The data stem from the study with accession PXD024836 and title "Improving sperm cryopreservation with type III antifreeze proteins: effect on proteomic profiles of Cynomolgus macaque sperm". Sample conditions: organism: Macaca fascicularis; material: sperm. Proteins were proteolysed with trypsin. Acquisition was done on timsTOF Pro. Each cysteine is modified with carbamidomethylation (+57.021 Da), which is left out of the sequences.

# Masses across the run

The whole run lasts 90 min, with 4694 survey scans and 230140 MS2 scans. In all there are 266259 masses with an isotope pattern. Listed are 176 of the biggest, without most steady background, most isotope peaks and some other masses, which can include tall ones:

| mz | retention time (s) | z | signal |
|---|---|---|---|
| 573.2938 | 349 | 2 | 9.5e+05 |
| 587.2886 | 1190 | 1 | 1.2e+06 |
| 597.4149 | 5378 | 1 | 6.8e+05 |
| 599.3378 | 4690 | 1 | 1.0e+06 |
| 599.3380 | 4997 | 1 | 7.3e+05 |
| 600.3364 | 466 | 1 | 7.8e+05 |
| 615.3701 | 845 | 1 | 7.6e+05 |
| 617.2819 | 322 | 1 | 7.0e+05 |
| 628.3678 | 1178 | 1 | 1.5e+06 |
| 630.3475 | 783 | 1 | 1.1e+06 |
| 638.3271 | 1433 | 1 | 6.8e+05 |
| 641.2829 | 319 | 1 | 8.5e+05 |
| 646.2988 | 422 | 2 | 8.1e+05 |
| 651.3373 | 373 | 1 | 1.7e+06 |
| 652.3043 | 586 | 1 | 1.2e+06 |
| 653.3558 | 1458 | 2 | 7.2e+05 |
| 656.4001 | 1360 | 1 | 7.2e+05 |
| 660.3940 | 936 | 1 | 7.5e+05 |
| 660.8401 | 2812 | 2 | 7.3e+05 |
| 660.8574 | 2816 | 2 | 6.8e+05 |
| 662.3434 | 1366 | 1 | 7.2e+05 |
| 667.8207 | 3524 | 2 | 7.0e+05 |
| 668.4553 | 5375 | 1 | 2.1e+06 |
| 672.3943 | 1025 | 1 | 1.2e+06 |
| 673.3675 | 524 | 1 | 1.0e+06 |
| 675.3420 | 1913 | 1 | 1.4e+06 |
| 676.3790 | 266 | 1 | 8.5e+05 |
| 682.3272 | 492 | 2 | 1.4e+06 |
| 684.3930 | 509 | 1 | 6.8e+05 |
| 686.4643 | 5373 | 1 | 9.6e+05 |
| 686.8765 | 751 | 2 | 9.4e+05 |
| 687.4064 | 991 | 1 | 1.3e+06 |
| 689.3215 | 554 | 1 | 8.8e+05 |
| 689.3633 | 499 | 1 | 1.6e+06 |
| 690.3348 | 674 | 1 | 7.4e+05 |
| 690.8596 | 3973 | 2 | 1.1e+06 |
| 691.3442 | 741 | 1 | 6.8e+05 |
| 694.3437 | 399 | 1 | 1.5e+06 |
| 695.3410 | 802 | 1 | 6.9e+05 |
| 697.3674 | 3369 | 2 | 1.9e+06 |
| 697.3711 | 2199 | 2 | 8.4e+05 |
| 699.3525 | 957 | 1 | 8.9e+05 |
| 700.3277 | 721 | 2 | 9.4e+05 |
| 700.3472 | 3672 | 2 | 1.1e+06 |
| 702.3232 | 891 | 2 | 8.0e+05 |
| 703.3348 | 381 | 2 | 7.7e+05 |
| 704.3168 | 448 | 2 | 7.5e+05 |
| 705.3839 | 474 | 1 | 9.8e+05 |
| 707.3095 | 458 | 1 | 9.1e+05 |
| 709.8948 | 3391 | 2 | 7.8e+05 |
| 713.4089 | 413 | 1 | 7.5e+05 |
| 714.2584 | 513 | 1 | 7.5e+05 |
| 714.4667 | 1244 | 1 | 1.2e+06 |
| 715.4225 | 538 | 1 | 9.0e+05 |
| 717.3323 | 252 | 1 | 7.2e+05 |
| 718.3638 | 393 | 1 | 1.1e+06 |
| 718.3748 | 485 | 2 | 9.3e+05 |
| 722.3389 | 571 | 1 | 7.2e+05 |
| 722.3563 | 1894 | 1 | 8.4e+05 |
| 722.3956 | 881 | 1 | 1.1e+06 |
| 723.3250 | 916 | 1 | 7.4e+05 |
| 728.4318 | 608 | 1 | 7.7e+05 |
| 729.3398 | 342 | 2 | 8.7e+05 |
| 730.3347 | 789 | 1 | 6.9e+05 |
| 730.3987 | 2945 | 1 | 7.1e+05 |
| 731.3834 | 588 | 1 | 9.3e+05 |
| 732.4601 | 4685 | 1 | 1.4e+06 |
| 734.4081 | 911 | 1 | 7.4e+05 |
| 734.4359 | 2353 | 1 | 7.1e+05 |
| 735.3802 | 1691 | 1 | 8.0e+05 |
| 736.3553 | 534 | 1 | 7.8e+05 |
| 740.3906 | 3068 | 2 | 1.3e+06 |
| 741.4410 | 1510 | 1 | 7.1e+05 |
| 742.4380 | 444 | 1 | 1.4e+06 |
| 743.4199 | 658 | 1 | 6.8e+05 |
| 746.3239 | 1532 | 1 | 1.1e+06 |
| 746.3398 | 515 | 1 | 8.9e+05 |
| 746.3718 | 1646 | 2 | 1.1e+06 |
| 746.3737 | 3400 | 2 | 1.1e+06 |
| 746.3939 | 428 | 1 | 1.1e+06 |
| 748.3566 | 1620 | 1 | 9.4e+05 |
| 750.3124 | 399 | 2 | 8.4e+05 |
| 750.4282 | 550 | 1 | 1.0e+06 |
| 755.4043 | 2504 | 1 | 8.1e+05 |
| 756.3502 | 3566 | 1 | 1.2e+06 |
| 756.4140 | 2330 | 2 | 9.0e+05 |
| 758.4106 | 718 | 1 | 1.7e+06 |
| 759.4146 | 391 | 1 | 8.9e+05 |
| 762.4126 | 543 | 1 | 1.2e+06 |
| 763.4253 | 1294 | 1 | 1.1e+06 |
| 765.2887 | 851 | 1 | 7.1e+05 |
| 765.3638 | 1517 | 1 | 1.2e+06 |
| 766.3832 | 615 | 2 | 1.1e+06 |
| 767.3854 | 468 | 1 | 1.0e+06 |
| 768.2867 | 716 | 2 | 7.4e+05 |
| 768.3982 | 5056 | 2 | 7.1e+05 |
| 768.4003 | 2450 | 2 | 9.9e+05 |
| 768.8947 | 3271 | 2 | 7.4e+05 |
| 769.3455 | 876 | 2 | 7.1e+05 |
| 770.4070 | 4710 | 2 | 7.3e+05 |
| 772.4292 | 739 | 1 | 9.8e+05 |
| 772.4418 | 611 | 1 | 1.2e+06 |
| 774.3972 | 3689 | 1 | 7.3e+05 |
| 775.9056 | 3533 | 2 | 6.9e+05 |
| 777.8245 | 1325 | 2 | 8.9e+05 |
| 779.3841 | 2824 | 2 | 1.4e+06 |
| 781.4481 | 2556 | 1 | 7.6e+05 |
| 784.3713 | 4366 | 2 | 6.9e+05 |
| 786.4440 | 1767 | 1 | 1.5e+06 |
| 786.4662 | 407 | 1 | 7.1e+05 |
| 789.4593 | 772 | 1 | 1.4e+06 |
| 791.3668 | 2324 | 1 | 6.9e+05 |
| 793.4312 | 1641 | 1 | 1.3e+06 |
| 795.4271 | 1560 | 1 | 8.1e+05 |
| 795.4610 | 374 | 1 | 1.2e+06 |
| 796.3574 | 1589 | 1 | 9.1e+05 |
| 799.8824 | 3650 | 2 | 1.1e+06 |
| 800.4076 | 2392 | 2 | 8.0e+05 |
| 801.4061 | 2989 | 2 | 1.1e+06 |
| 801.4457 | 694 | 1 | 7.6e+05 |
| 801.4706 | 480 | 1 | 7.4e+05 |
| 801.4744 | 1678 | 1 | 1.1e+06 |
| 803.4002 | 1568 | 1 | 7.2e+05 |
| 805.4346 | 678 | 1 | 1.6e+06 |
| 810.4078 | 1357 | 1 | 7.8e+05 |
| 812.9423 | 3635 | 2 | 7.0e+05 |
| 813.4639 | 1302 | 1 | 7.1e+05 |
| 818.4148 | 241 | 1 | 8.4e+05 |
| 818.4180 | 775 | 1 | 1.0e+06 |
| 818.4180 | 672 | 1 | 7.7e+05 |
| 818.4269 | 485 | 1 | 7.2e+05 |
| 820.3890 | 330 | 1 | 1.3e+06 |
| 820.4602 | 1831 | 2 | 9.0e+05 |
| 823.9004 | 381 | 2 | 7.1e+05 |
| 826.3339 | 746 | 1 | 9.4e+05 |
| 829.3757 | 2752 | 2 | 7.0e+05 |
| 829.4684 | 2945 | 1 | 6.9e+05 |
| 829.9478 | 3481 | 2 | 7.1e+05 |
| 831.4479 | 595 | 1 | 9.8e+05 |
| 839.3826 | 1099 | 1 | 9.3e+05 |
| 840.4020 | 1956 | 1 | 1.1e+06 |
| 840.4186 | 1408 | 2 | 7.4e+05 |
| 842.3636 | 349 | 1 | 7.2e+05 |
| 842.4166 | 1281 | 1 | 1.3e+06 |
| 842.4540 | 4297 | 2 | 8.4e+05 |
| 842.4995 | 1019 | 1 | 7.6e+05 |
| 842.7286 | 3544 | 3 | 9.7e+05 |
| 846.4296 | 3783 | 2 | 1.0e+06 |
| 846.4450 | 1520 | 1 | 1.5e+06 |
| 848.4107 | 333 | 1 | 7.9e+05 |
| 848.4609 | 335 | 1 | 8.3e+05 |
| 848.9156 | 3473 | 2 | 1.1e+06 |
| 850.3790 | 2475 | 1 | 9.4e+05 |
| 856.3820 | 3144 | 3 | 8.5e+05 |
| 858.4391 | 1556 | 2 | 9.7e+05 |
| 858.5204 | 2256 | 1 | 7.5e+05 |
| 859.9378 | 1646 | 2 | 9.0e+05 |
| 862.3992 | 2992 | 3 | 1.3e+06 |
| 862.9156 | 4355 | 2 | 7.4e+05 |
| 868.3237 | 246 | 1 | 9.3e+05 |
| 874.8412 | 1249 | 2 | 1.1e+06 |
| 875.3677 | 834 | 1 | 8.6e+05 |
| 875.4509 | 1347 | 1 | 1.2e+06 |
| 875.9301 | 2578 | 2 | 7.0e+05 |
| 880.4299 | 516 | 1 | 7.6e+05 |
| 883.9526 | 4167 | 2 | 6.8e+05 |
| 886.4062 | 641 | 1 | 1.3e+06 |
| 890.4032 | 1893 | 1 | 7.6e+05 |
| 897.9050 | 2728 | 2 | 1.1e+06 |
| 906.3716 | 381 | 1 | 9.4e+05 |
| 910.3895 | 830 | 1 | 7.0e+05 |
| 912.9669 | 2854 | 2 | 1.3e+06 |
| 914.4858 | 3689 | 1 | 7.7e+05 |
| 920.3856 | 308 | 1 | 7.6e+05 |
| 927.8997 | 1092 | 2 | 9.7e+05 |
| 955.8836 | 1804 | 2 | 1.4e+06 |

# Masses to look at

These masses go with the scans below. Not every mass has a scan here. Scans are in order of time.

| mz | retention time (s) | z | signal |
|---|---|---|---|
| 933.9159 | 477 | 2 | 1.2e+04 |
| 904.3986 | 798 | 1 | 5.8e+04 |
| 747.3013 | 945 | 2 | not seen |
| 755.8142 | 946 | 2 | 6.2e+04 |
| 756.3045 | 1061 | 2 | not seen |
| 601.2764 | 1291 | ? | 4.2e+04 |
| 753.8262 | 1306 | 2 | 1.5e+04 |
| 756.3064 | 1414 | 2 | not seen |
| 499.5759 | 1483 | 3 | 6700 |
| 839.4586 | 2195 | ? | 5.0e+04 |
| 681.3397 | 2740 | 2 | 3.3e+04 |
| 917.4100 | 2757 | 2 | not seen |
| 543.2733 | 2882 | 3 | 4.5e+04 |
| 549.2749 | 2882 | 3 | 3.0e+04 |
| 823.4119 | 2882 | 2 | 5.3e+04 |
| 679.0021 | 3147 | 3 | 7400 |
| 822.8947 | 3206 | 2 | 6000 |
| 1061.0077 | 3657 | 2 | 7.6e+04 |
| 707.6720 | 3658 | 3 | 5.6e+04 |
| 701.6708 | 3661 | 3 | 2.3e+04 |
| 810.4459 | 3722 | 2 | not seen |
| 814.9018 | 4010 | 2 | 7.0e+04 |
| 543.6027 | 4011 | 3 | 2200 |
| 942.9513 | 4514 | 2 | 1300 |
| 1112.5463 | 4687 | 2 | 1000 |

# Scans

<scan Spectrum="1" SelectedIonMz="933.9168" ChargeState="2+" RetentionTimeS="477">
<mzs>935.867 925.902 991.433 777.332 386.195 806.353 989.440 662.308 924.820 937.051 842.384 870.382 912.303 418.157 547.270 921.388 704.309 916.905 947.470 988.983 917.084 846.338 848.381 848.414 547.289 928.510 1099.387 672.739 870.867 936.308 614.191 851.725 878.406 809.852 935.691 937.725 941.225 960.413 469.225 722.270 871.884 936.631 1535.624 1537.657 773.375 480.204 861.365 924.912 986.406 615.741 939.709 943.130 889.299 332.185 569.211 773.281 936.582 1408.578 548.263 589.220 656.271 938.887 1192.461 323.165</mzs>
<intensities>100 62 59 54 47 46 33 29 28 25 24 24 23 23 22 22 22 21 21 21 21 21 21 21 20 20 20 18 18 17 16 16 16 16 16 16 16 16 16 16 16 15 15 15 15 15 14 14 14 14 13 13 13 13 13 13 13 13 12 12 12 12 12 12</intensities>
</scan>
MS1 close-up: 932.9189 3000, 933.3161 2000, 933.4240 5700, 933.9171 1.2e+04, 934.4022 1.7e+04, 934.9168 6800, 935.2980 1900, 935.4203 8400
Hits:
- KQEEFDVANN[Deamidated]GSSQANK, probability 30%
- KQEEFDVANNGSSQ[Deamidated]ANK, probability 20%
- KQEEFDVANNGSSQAN[Deamidated]K, probability 10%
Same sequence; the site is what is uncertain.
Annotated peaks (first sequence): 332.185: y3, 547.270: y5, 806.353: y8, 991.433: y10, 386.195: b3, 662.308: b5, 777.332: b6, 704.309: b13^2+, 1535.624: b14, 861.365: y16-NH3^2+, 924.912: precursor-H2O^2+

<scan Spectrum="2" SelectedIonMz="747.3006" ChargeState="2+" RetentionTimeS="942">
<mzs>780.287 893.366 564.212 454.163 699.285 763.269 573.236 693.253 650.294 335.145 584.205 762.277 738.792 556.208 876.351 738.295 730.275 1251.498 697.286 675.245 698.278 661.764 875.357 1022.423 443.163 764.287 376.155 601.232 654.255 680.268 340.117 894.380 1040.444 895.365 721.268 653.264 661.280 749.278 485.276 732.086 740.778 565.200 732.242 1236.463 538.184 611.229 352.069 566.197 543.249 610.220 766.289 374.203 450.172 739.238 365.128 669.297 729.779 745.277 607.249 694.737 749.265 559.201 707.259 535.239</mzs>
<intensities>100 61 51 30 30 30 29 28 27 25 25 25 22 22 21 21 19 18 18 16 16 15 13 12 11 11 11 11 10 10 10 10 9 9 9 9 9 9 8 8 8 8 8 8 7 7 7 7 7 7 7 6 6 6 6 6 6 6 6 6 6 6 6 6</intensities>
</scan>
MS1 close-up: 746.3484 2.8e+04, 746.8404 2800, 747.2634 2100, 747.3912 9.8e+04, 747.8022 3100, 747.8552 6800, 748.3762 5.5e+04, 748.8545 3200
Hits:
- GNAN[Ammonia-loss]NFLSENDCR, probability 40%
- GNANN[Ammonia-loss]FLSENDCR, probability 25%
- GN[Ammonia-loss]ANNFLSENDCR, probability 5%
Same sequence; the site is what is uncertain.
Annotated peaks (first sequence): 335.145: y2, 450.172: y3, 564.212: y4, 693.253: y5, 780.287: y6, 893.366: y7, 1040.444: y8, 1251.498: y10, 661.764: y11^2+, 340.117: b4, 454.163: b5, 601.232: b6, 675.245: y5-H2O, 762.277: y6-H2O, 763.269: y6-NH3, 875.357: y7-H2O, 876.351: y7-NH3, 1022.423: y8-H2O, 653.264: y11-NH3^2+, 584.205: b6-NH3, 697.286: b7-NH3, 573.236: a6, 738.295: precursor-H2O^2+, 738.792: precursor-NH3^2+

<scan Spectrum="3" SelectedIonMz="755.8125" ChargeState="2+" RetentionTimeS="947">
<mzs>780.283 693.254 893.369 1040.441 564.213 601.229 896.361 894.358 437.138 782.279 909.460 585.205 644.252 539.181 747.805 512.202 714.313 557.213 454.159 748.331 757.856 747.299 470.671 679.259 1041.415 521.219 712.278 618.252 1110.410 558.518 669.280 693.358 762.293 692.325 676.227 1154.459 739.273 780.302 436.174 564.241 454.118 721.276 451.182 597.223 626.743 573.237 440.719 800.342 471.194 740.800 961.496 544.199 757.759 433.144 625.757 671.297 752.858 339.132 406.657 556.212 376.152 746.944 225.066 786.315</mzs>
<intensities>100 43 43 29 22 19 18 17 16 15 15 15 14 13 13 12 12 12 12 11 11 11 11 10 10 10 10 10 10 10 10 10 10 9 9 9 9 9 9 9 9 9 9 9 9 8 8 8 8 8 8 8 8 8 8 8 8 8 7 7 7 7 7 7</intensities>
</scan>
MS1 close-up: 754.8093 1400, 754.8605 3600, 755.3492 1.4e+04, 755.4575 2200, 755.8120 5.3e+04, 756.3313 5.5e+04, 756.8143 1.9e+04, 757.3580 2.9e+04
Hits:
- GNANNFLSENDCR, probability 90%
Annotated peaks: 564.213: y4, 693.254: y5, 780.302: y6, 893.369: y7, 1040.441: y8, 1154.459: y9, 471.194: b5, 618.252: b6, 433.144: y3-NH3, 676.227: y5-NH3, 762.293: y6-H2O, 512.202: y8-NH3^2+, 625.757: y10-H2O^2+, 339.132: b4-H2O, 454.159: b5-NH3, 601.229: b6-NH3, 714.313: b7-NH3, 747.299: precursor-NH3^2+, 747.805: precursor-NH3^2+ M+1

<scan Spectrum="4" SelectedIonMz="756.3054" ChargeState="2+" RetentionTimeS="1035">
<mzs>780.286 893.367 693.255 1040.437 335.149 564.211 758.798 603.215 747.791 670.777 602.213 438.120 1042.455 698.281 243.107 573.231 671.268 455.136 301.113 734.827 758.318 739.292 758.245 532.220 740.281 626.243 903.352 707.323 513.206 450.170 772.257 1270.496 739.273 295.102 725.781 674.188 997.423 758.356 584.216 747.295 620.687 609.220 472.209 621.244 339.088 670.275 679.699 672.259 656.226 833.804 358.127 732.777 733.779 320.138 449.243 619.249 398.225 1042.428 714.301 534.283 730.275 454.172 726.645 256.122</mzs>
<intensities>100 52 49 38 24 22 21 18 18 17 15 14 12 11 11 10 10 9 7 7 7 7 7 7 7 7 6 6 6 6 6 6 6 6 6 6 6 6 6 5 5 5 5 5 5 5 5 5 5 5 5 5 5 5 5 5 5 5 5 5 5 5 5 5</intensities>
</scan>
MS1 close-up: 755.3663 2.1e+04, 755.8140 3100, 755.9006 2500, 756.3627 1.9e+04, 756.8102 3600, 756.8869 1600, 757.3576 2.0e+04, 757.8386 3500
Compared with scan 3, the neutral mass is about 0.99 Da heavier. Shared peaks include that scan's y4, y5, y6, y7 and y8. Moved by the same mass: that scan's b6 to 619.249.
Hits:
- GNAN[Deamidated]NFLSENDCR, probability 80%
- GNANN[Deamidated]FLSENDCR, probability 10%
- GN[Deamidated]ANNFLSENDCR, probability 5%
Same sequence; the site is what is uncertain.
Annotated peaks (first sequence): 335.149: y2, 450.170: y3, 564.211: y4, 693.255: y5, 780.286: y6, 893.367: y7, 1040.437: y8, 670.777: y11^2+, 243.107: b3, 358.127: b4, 619.249: b6, 626.243: y10-H2O^2+, 454.172: b5-H2O, 602.213: b6-NH3, 714.301: b7-H2O, 747.295: precursor-H2O^2+, 747.791: precursor-NH3^2+, 301.113: int. NAN[Deamidated]

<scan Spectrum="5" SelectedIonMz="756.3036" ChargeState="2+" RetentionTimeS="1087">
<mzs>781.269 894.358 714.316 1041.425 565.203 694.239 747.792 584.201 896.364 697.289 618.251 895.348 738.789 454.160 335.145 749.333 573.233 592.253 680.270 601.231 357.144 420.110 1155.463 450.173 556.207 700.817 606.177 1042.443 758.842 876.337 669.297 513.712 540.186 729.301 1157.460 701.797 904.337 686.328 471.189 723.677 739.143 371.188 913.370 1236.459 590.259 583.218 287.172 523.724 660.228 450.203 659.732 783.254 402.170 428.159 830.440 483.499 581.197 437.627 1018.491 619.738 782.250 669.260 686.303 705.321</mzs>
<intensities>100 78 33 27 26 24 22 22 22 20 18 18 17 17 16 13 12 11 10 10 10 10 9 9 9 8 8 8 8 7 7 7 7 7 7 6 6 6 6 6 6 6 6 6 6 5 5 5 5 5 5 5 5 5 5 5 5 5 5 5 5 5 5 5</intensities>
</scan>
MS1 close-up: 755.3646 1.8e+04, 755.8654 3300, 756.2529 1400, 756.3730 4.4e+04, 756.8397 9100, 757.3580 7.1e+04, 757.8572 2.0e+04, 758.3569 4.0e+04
Relative to scan 3, this peptide measures about 0.98 Da heavier. Shared peaks include scan 3's b5 and b6. Shifted by that mass: scan 3's y4 to 565.203, y5 to 694.239, y6 to 781.269, y7 to 894.358, y8 to 1041.425.
Hits:
- GNANNFLSEN[Deamidated]DCR, probability 99%
Annotated peaks: 335.145: y2, 450.173: y3, 565.203: y4, 694.239: y5, 781.269: y6, 894.358: y7, 1041.425: y8, 1155.463: y9, 357.144: b4, 471.189: b5, 618.251: b6, 876.337: y7-H2O, 454.160: b5-NH3, 601.231: b6-NH3, 714.316: b7-NH3, 590.259: a6, 747.792: precursor-NH3^2+

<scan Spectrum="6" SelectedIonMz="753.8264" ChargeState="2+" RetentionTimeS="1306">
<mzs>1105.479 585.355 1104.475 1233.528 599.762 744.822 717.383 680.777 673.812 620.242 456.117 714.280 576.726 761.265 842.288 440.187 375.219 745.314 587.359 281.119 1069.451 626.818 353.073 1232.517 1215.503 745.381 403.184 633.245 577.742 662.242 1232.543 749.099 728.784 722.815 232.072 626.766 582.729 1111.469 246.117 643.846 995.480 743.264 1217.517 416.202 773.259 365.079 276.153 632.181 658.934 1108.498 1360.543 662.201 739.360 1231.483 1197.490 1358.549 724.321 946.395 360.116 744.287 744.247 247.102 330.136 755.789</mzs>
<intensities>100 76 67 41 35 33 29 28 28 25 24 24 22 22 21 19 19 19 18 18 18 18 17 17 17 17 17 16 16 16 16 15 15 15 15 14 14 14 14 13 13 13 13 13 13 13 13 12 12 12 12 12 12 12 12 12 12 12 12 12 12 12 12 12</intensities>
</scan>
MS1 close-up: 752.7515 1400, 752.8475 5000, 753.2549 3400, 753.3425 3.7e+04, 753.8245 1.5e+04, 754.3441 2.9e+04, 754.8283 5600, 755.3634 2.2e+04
Hits:
- CLQDDECPLVEK selected as M+1, probability 99%
Annotated peaks: 276.153: y2, 375.219: y3, 585.355: y5, 745.381: y6, 1104.475: y9, 1232.543: y10, 761.265: b6, 1215.503: y10-NH3, 743.264: b6-H2O, 744.247: b6-NH3, 744.822: precursor-NH3^2+, 1105.479: y9 M+1

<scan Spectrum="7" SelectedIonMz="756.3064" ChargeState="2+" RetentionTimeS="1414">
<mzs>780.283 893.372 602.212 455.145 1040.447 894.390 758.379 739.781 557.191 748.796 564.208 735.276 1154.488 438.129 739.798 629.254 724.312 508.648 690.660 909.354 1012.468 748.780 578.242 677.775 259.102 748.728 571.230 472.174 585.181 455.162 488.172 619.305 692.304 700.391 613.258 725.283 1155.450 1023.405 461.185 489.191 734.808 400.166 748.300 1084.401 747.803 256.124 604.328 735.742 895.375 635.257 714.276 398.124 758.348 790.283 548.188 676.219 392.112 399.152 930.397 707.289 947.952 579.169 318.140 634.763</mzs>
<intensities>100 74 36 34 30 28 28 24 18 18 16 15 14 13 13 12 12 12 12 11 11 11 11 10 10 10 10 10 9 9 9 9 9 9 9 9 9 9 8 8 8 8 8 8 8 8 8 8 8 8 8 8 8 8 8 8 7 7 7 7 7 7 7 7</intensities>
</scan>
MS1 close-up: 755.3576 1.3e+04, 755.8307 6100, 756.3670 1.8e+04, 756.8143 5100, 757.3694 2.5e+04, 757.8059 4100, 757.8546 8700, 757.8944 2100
Against scan 3, the neutral mass is about 0.99 Da heavier. The peaks in common include that scan's y4, y7 and y8. Moved by the same mass: scan 3's b5 to 472.174.
Hits:
- GN[Deamidated]ANNFLSENDCR, probability 70%
- GNAN[Deamidated]NFLSENDCR, probability 15%
Same sequence; the site is what is uncertain.
Annotated peaks (first sequence): 564.208: y4, 780.283: y6, 893.372: y7, 1040.447: y8, 1154.488: y9, 634.763: y10^2+, 472.174: b5, 676.219: y5-NH3, 1023.405: y8-NH3, 455.145: b5-NH3, 602.212: b6-NH3, 930.397: b9-H2O, 747.803: precursor-NH3^2+, 748.300: precursor-NH3^2+ M+1

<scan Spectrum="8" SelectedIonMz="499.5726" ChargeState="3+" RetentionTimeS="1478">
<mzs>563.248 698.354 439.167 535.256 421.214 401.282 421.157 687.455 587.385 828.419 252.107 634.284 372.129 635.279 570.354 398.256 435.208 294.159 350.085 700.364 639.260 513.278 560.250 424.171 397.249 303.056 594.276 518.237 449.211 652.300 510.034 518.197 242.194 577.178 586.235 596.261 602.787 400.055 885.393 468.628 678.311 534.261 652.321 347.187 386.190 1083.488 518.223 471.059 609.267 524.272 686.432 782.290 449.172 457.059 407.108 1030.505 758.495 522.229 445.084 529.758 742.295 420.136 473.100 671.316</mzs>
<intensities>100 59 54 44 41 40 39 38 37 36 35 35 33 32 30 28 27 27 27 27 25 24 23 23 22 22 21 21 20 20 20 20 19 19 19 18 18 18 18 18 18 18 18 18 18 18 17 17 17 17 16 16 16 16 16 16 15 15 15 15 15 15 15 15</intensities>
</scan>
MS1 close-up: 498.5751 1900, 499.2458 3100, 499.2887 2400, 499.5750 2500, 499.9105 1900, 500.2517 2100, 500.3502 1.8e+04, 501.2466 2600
Hits:
- ETVHNAFWDHLK, probability 90%
Annotated peaks: 397.249: y3, 698.354: y5, 1030.505: y8, 652.300: b6, 828.419: y6-NH3, 449.211: b4-H2O, 563.248: b5-H2O, 634.284: b6-H2O, 635.279: b6-NH3

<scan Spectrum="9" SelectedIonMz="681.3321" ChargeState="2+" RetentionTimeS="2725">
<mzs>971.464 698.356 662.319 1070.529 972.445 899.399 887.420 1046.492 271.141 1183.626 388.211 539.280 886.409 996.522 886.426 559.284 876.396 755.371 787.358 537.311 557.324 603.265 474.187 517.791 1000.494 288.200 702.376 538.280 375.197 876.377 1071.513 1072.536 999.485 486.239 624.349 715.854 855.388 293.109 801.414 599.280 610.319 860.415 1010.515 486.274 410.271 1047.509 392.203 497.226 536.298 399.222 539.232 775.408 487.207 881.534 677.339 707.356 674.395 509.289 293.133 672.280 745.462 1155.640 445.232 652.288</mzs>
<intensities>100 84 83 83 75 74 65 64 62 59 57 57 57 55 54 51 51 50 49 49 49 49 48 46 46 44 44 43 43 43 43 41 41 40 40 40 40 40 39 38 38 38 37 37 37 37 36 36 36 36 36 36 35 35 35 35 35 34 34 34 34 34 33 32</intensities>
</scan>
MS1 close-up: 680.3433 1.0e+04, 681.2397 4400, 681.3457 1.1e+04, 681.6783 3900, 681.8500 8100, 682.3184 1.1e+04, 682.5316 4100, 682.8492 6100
Hits:
- ALMGLYHGQVLC, probability 60%
Annotated peaks: 876.396: y7, 1046.492: y9, 486.274: b5, 971.464: b9, 486.239: b9^2+, 1070.529: b10, 1183.626: b11, 972.445: y8-NH3

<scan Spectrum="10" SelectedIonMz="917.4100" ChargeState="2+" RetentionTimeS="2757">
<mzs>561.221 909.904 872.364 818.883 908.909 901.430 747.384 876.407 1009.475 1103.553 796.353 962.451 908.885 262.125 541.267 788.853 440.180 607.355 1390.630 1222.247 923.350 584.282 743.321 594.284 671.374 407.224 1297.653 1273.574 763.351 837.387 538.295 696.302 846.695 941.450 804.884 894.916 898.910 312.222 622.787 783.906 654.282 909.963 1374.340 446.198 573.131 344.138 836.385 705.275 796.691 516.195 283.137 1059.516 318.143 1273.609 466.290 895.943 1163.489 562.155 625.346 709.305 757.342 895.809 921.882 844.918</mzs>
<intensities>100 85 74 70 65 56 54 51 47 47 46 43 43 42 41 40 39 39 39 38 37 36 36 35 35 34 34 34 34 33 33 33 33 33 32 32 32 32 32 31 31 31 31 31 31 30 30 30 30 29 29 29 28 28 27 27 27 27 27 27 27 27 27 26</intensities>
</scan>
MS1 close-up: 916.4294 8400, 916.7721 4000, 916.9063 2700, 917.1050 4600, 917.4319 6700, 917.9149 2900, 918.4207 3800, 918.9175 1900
Hits:
- YPGQDPVDLDIYQSSH, probability 55%
Annotated peaks: 962.451: y8, 1273.609: y11, 318.143: b3, 446.198: b4, 561.221: b5, 757.342: b7, 872.364: b8, 440.180: y4-H2O, 908.909: precursor-NH3^2+

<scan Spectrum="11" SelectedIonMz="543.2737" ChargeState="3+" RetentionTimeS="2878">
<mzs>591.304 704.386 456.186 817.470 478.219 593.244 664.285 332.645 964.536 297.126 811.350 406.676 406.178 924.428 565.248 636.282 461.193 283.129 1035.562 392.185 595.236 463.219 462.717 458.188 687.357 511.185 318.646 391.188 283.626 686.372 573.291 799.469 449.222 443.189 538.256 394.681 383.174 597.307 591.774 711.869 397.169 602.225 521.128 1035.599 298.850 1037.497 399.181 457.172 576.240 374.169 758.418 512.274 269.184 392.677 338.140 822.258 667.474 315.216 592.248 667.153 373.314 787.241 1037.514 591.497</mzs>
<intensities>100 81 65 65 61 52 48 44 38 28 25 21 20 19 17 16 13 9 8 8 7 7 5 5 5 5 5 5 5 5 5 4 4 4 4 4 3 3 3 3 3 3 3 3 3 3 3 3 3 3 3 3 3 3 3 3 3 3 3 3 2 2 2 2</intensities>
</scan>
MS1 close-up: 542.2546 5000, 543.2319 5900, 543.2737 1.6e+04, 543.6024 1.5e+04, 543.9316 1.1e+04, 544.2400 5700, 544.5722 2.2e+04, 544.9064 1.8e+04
Hits:
- QVMD[Dehydrated]HAFLLLSSER, probability 75%
Annotated peaks: 391.188: y3, 478.219: y4, 591.304: y5, 704.386: y6, 817.470: y7, 964.536: y8, 1035.562: y9, 456.186: b4, 593.244: b5, 297.126: b5^2+, 664.285: b6, 332.645: b6^2+, 811.350: b7, 406.178: b7^2+, 924.428: b8, 462.717: b8^2+, 1037.514: b9, 374.169: y3-NH3, 461.193: y4-NH3, 573.291: y5-H2O, 686.372: y6-H2O, 687.357: y6-NH3, 799.469: y7-H2O, 397.169: b7-H2O^2+, 565.248: a5, 636.282: a6

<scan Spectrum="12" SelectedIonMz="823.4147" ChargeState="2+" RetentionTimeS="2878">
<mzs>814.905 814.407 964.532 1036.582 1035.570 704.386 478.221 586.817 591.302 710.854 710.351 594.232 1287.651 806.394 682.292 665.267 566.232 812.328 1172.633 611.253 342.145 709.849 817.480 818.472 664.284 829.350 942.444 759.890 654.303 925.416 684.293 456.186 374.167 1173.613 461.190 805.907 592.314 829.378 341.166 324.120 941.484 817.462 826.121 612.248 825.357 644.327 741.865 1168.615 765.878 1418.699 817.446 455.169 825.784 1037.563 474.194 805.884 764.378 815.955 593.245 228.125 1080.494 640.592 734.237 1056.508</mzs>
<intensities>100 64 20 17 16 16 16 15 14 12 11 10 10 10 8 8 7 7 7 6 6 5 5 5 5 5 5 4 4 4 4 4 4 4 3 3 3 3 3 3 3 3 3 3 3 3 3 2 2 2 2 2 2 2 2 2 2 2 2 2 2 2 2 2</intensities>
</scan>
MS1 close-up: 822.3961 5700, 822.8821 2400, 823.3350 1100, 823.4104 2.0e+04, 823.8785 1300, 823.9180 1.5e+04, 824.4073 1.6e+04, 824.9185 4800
Hits:
- QVMDHAFLLLSSER, probability 99%
Annotated peaks: 478.221: y4, 591.302: y5, 704.386: y6, 817.480: y7, 964.532: y8, 1035.570: y9, 1172.633: y10, 586.817: y10^2+, 1287.651: y11, 644.327: y11^2+, 1418.699: y12, 709.849: y12^2+, 474.194: b4, 611.253: b5, 682.292: b6, 829.350: b7, 942.444: b8, 1168.615: b10, 374.167: y3-NH3, 461.190: y4-NH3, 341.166: b3-H2O, 342.145: b3-NH3, 456.186: b4-H2O, 593.245: b5-H2O, 594.232: b5-NH3, 664.284: b6-H2O, 665.267: b6-NH3, 812.328: b7-NH3, 925.416: b8-NH3, 814.407: precursor-H2O^2+, 814.905: precursor-NH3^2+, 455.169: int. MDHA, 1036.582: y9 M+1

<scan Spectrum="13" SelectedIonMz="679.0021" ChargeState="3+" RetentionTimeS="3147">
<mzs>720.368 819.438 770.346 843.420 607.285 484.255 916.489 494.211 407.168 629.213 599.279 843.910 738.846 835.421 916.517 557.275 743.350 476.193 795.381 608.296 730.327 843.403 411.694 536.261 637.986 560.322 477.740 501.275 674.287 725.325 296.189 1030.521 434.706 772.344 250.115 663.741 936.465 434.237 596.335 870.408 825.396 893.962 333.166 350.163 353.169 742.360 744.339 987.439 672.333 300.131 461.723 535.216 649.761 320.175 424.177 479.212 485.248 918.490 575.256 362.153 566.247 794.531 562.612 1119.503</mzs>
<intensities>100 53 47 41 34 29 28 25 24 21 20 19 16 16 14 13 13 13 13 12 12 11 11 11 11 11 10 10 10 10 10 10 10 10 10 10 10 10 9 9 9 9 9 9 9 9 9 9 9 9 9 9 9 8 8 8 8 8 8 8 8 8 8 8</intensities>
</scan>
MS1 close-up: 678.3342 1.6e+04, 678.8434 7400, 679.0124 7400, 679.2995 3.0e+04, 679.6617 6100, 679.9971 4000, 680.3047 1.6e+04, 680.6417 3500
Hits:
- YSVPLCIDGNPVLLSHHN, probability 90%
Annotated peaks: 407.168: y3, 494.211: y4, 607.285: y5, 720.368: y6, 819.438: y7, 916.489: y8, 1030.521: y9, 843.420: y15^2+, 562.612: y15^3+, 936.465: y17^2+, 350.163: b3, 1119.503: b10, 476.193: y4-H2O, 987.439: b9-H2O, 362.153: int. SHH, 484.255: int. PLCI, 599.279: int. PLCID

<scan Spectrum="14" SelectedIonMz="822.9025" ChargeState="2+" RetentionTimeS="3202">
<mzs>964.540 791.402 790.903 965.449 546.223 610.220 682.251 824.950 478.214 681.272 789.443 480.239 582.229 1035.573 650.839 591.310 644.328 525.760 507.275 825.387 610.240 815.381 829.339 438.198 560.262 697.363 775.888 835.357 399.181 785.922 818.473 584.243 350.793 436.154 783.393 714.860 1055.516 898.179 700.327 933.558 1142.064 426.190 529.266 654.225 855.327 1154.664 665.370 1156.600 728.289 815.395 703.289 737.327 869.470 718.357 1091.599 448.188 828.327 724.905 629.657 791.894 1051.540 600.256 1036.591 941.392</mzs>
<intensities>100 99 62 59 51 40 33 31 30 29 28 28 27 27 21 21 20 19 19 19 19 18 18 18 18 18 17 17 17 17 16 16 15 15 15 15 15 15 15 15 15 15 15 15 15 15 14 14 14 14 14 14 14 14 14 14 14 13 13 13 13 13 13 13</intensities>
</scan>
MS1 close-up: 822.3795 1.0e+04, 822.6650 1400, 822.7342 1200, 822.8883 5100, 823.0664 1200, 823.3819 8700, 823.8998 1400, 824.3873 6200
Against scan 12, this peptide measures about 1.02 Da lighter. Recurring here: that scan's y4, y5, y8, y9 and y11^2+. Moved by the same mass: scan 12's b5 to 610.220, b6 to 681.272, b7 to 828.327.
Hits:
- [Gln->pyro-Glu]-QVM[Oxidation]DHAFLLLSSER, probability 90%
Annotated peaks: 478.214: y4, 591.310: y5, 964.540: y8, 1035.573: y9, 644.328: y11^2+, 610.220: b5, 681.272: b6, 828.327: b7, 941.392: b8, 546.223: b5-CH4SO, 582.229: a5, 790.903: precursor-CH4SO^2+, 791.402: precursor-CH4SO^2+ M+1

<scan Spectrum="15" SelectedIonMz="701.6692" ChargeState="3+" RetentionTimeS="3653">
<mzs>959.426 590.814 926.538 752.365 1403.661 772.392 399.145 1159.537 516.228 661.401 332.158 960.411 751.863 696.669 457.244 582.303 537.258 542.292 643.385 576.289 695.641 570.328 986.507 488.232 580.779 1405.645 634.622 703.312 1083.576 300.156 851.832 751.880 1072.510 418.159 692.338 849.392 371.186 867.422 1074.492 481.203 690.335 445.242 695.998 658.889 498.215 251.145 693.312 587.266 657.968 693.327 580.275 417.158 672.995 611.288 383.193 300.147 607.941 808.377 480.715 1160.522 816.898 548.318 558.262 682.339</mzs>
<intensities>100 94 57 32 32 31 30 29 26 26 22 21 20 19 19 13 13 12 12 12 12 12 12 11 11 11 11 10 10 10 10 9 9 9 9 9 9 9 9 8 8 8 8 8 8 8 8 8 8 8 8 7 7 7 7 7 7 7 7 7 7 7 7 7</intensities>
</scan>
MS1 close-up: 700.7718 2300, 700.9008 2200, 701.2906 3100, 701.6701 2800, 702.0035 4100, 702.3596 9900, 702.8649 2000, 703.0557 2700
Hits:
- ALDATEVPFSIAT[Dehydrated]DNLQCR, probability 55%
- ALDATEVPFSIATD[Dehydrated]NLQCR, probability 35%
Same sequence; the site is what is uncertain.
Annotated peaks (first sequence): 576.289: y4, 690.335: y5, 959.426: y8, 1072.510: y9, 1159.537: y10, 580.275: y10^2+, 1403.661: y12, 751.880: y13^2+, 300.156: b3, 371.186: b4, 693.327: y12-H2O^2+, 682.339: b7-H2O, 695.998: precursor-NH3^3+, 332.158: int. PFS, 417.158: int. DATE, 445.242: int. PFSI, 580.779: y10^2+ M+1

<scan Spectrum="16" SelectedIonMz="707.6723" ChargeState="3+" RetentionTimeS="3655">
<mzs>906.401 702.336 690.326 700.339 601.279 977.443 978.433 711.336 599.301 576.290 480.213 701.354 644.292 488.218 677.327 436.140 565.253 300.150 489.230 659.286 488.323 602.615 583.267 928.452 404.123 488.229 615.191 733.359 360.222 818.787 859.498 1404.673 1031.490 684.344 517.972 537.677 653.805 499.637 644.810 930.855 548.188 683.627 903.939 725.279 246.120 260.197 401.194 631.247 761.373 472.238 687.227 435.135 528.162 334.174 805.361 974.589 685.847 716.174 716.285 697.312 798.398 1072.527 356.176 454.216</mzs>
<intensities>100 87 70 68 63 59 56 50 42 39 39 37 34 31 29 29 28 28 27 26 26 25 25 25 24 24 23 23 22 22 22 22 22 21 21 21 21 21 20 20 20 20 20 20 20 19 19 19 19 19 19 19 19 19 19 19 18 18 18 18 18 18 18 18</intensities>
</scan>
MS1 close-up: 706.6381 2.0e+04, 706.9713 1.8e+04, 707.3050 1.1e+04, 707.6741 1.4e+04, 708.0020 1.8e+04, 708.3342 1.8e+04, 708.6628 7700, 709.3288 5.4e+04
Hits:
- ALDATEVPFSIATDNLQCR, probability 99%
Annotated peaks: 576.290: y4, 690.326: y5, 805.361: y6, 906.401: y7, 977.443: y8, 489.230: y8^2+, 711.336: y12^2+, 300.150: b3, 472.238: b5, 601.279: b6, 700.339: b7, 1031.490: b10, 480.213: y8-H2O^2+, 1072.527: y9-H2O, 653.805: y11-H2O^2+, 1404.673: y12-NH3, 702.336: y12-H2O^2+, 583.267: b6-H2O

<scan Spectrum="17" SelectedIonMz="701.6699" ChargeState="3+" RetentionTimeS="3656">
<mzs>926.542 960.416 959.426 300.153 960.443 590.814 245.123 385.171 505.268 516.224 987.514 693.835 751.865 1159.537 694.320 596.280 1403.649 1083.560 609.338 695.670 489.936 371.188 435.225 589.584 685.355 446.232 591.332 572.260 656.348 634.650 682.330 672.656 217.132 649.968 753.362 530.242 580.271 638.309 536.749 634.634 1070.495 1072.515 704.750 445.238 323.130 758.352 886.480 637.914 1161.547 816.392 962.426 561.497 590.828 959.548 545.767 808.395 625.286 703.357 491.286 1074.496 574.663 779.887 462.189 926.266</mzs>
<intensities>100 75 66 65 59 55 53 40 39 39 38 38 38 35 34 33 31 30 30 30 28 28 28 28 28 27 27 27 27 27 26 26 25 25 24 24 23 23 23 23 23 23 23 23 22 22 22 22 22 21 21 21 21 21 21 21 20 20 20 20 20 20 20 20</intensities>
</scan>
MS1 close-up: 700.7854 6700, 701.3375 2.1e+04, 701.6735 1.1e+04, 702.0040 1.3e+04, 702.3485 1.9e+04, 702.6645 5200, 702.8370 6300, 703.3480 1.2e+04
Hits:
- ALDATEVPFSIAT[Dehydrated]DNLQCR, probability 20%
- ALDATEVPFSIATD[Dehydrated]NLQCR, probability 15%
Same sequence; the site is what is uncertain.
Annotated peaks (first sequence): 959.426: y8, 1072.515: y9, 536.749: y9^2+, 1159.537: y10, 580.271: y10^2+, 1403.649: y12, 751.865: y13^2+, 816.392: y14^2+, 300.153: b3, 371.188: b4, 682.330: b7-H2O, 695.670: precursor-H2O^3+, 445.238: int. PFSI

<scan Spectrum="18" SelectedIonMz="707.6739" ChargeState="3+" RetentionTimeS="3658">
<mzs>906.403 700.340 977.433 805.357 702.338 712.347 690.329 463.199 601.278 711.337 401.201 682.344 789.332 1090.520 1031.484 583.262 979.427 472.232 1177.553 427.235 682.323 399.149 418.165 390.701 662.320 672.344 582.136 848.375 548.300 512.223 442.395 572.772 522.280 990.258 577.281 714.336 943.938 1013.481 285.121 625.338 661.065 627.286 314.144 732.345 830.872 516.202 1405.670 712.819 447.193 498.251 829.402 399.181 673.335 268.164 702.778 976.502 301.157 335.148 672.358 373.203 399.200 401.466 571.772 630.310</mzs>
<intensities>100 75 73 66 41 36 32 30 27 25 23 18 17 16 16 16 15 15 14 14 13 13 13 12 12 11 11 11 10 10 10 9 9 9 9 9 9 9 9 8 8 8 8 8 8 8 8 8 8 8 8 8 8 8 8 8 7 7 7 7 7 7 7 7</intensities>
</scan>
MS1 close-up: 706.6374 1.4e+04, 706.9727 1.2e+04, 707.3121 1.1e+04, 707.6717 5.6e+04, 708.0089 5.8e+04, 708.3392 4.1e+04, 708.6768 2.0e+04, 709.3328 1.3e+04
The same precursor as scan 16 and at about the same time. Shared peaks include that scan's b6, b7, b10, y5, y6, y7, y8 and y12^2+.
Hits:
- ALDATEVPFSIATDNLQCR, probability 99%
Annotated peaks: 335.148: y2, 463.199: y3, 690.329: y5, 805.357: y6, 906.403: y7, 977.433: y8, 1090.520: y9, 1177.553: y10, 711.337: y12^2+, 472.232: b5, 601.278: b6, 700.340: b7, 1031.484: b10, 702.338: y12-H2O^2+, 583.262: b6-H2O, 682.344: b7-H2O, 1013.481: b10-H2O, 373.203: int. SIAT, 401.201: int. LDAT

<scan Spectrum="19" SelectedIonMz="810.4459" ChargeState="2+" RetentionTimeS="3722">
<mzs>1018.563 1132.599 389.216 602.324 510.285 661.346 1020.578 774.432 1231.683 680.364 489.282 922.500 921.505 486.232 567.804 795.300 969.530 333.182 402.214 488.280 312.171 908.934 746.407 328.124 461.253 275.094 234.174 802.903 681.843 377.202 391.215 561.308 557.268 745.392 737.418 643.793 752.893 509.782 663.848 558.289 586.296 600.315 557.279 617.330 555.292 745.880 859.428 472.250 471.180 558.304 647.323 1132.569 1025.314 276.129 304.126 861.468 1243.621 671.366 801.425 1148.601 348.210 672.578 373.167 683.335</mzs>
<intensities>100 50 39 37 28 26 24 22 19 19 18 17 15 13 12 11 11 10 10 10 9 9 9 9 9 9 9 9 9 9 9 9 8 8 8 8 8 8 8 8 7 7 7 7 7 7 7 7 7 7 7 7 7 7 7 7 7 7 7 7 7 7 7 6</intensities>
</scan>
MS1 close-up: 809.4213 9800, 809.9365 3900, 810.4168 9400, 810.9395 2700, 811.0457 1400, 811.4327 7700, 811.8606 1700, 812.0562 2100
Hits:
- IFQVNPFLTQVTGR, probability 99%
Annotated peaks: 333.182: y3, 661.346: y6, 774.432: y7, 921.505: y8, 461.253: y8^2+, 1018.563: y9, 509.782: y9^2+, 1132.599: y10, 1231.683: y11, 680.364: y12^2+, 389.216: b3, 488.280: b4, 602.324: b5, 558.289: y10-NH3^2+, 671.366: y12-H2O^2+, 745.392: y13-NH3^2+, 801.425: precursor-H2O^2+, 276.129: int. FQ, 472.250: int. NPFL, 922.500: y8 M+1

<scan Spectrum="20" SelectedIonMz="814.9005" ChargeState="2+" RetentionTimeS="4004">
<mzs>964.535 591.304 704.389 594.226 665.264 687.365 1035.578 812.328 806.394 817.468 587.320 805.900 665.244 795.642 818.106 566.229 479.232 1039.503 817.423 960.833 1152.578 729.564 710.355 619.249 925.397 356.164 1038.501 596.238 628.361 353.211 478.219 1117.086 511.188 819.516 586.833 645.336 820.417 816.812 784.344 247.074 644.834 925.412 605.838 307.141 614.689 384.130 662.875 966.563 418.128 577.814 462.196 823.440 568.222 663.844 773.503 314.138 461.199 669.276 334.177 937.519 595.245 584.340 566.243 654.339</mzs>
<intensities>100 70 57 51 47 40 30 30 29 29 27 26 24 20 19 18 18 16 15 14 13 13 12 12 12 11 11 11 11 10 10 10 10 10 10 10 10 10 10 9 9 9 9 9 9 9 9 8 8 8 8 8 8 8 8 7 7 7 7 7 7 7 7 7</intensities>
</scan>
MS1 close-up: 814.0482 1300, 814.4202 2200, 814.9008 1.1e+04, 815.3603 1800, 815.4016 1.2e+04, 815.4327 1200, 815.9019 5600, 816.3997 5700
Compared with scan 14, this peptide measures about 16.00 Da lighter. Recurring here: scan 14's y4, y5, y8 and y9. Moved by the same mass: that scan's b5 to 594.226, b6 to 665.264, b7 to 812.328.
Hits:
- [Gln->pyro-Glu]-QVMDHAFLLLSSER, probability 99%
Annotated peaks: 478.219: y4, 591.304: y5, 704.389: y6, 817.468: y7, 964.535: y8, 1035.578: y9, 594.226: b5, 665.264: b6, 812.328: b7, 925.412: b8, 1038.501: b9, 461.199: y4-NH3, 687.365: y6-NH3, 577.814: y10-H2O^2+, 566.229: a5, 805.900: precursor-H2O^2+, 806.394: precursor-NH3^2+, 247.074: int. MD, 384.130: int. MDH

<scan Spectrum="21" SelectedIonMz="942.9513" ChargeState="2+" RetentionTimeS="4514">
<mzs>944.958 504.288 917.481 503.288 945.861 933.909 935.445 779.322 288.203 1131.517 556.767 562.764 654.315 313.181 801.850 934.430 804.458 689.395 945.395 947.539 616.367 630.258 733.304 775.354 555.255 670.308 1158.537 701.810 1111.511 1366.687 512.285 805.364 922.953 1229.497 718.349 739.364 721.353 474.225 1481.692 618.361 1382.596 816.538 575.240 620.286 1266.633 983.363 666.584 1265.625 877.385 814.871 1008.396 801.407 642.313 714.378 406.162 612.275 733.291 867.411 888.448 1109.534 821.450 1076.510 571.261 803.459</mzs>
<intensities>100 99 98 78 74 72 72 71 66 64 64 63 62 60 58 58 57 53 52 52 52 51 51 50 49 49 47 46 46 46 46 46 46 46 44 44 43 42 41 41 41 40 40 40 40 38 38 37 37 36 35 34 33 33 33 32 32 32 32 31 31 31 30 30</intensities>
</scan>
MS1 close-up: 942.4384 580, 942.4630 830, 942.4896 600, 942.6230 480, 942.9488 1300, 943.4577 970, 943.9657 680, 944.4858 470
Hits:
- SGLM[Oxidation]DVNSFDWLSQLR selected as M+1, probability 45%
Annotated peaks: 288.203: y2, 503.288: y4, 616.367: y5, 917.481: y7, 1265.625: y10, 733.304: b7, 805.364: y13-NH3^2+, 504.288: y4 M+1, 1266.633: y10 M+1

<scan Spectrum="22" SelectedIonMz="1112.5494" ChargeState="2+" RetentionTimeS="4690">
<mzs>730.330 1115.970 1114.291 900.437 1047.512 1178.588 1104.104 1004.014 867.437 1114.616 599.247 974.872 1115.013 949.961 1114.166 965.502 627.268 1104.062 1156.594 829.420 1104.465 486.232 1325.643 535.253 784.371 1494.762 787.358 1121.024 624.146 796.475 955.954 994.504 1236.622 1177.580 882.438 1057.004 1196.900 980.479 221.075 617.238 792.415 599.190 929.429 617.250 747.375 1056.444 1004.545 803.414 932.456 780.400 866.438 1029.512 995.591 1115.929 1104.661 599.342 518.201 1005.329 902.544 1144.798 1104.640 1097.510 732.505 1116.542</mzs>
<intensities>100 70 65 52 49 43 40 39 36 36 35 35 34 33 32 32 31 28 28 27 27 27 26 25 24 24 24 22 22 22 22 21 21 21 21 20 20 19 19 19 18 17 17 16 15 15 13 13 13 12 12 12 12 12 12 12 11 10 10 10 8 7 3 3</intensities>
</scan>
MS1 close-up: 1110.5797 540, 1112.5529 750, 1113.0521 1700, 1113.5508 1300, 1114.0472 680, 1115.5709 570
Hits:
- AM[Oxidation]PETAIGLFPDVGGGYFLPR, probability 65%
Annotated peaks: 866.438: y8, 965.502: y9, 1177.580: y11, 1494.762: y14, 617.250: b6, 730.330: b7, 787.358: b8, 900.437: b9, 1047.512: b10, 994.504: y19-H2O^2+, 599.247: b6-H2O, 882.438: b9-H2O, 1029.512: b10-H2O

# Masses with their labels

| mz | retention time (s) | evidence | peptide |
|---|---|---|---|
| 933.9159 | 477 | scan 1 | KQEEFDVANN[Deamidated]GSSQANK (only a guess) |
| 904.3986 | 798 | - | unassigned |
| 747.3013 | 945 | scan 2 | GNAN[Ammonia-loss]NFLSENDCR (only a guess) |
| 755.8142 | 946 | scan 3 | GNANNFLSENDCR |
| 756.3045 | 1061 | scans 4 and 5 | GNANNFLSEN[Deamidated]DCR |
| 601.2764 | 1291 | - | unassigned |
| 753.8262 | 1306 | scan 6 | CLQDDECPLVEK selected as M+1 |
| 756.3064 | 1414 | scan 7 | GN[Deamidated]ANNFLSENDCR (site uncertain) |
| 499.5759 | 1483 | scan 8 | ETVHNAFWDHLK |
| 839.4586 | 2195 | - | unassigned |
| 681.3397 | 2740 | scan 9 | ALMGLYHGQVLC (uncertain) |
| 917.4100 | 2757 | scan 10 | YPGQDPVDLDIYQSSH (uncertain) |
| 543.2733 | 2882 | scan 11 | QVMD[Dehydrated]HAFLLLSSER (uncertain) |
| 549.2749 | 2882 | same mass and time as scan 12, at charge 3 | QVMDHAFLLLSSER |
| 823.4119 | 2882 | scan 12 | QVMDHAFLLLSSER |
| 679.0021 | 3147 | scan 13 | YSVPLCIDGNPVLLSHHN |
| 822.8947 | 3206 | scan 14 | [Gln->pyro-Glu]-QVM[Oxidation]DHAFLLLSSER |
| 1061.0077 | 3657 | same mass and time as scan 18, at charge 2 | ALDATEVPFSIATDNLQCR |
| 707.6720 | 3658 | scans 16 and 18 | ALDATEVPFSIATDNLQCR |
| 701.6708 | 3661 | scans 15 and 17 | ALDATEVPFSIAT[Dehydrated]DNLQCR (site uncertain) |
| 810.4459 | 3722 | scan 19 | IFQVNPFLTQVTGR |
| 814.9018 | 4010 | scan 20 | [Gln->pyro-Glu]-QVMDHAFLLLSSER |
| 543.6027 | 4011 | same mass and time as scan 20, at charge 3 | [Gln->pyro-Glu]-QVMDHAFLLLSSER |
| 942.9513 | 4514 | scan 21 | SGLM[Oxidation]DVNSFDWLSQLR selected as M+1 (only a guess) |
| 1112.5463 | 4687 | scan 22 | AM[Oxidation]PETAIGLFPDVGGGYFLPR (uncertain) |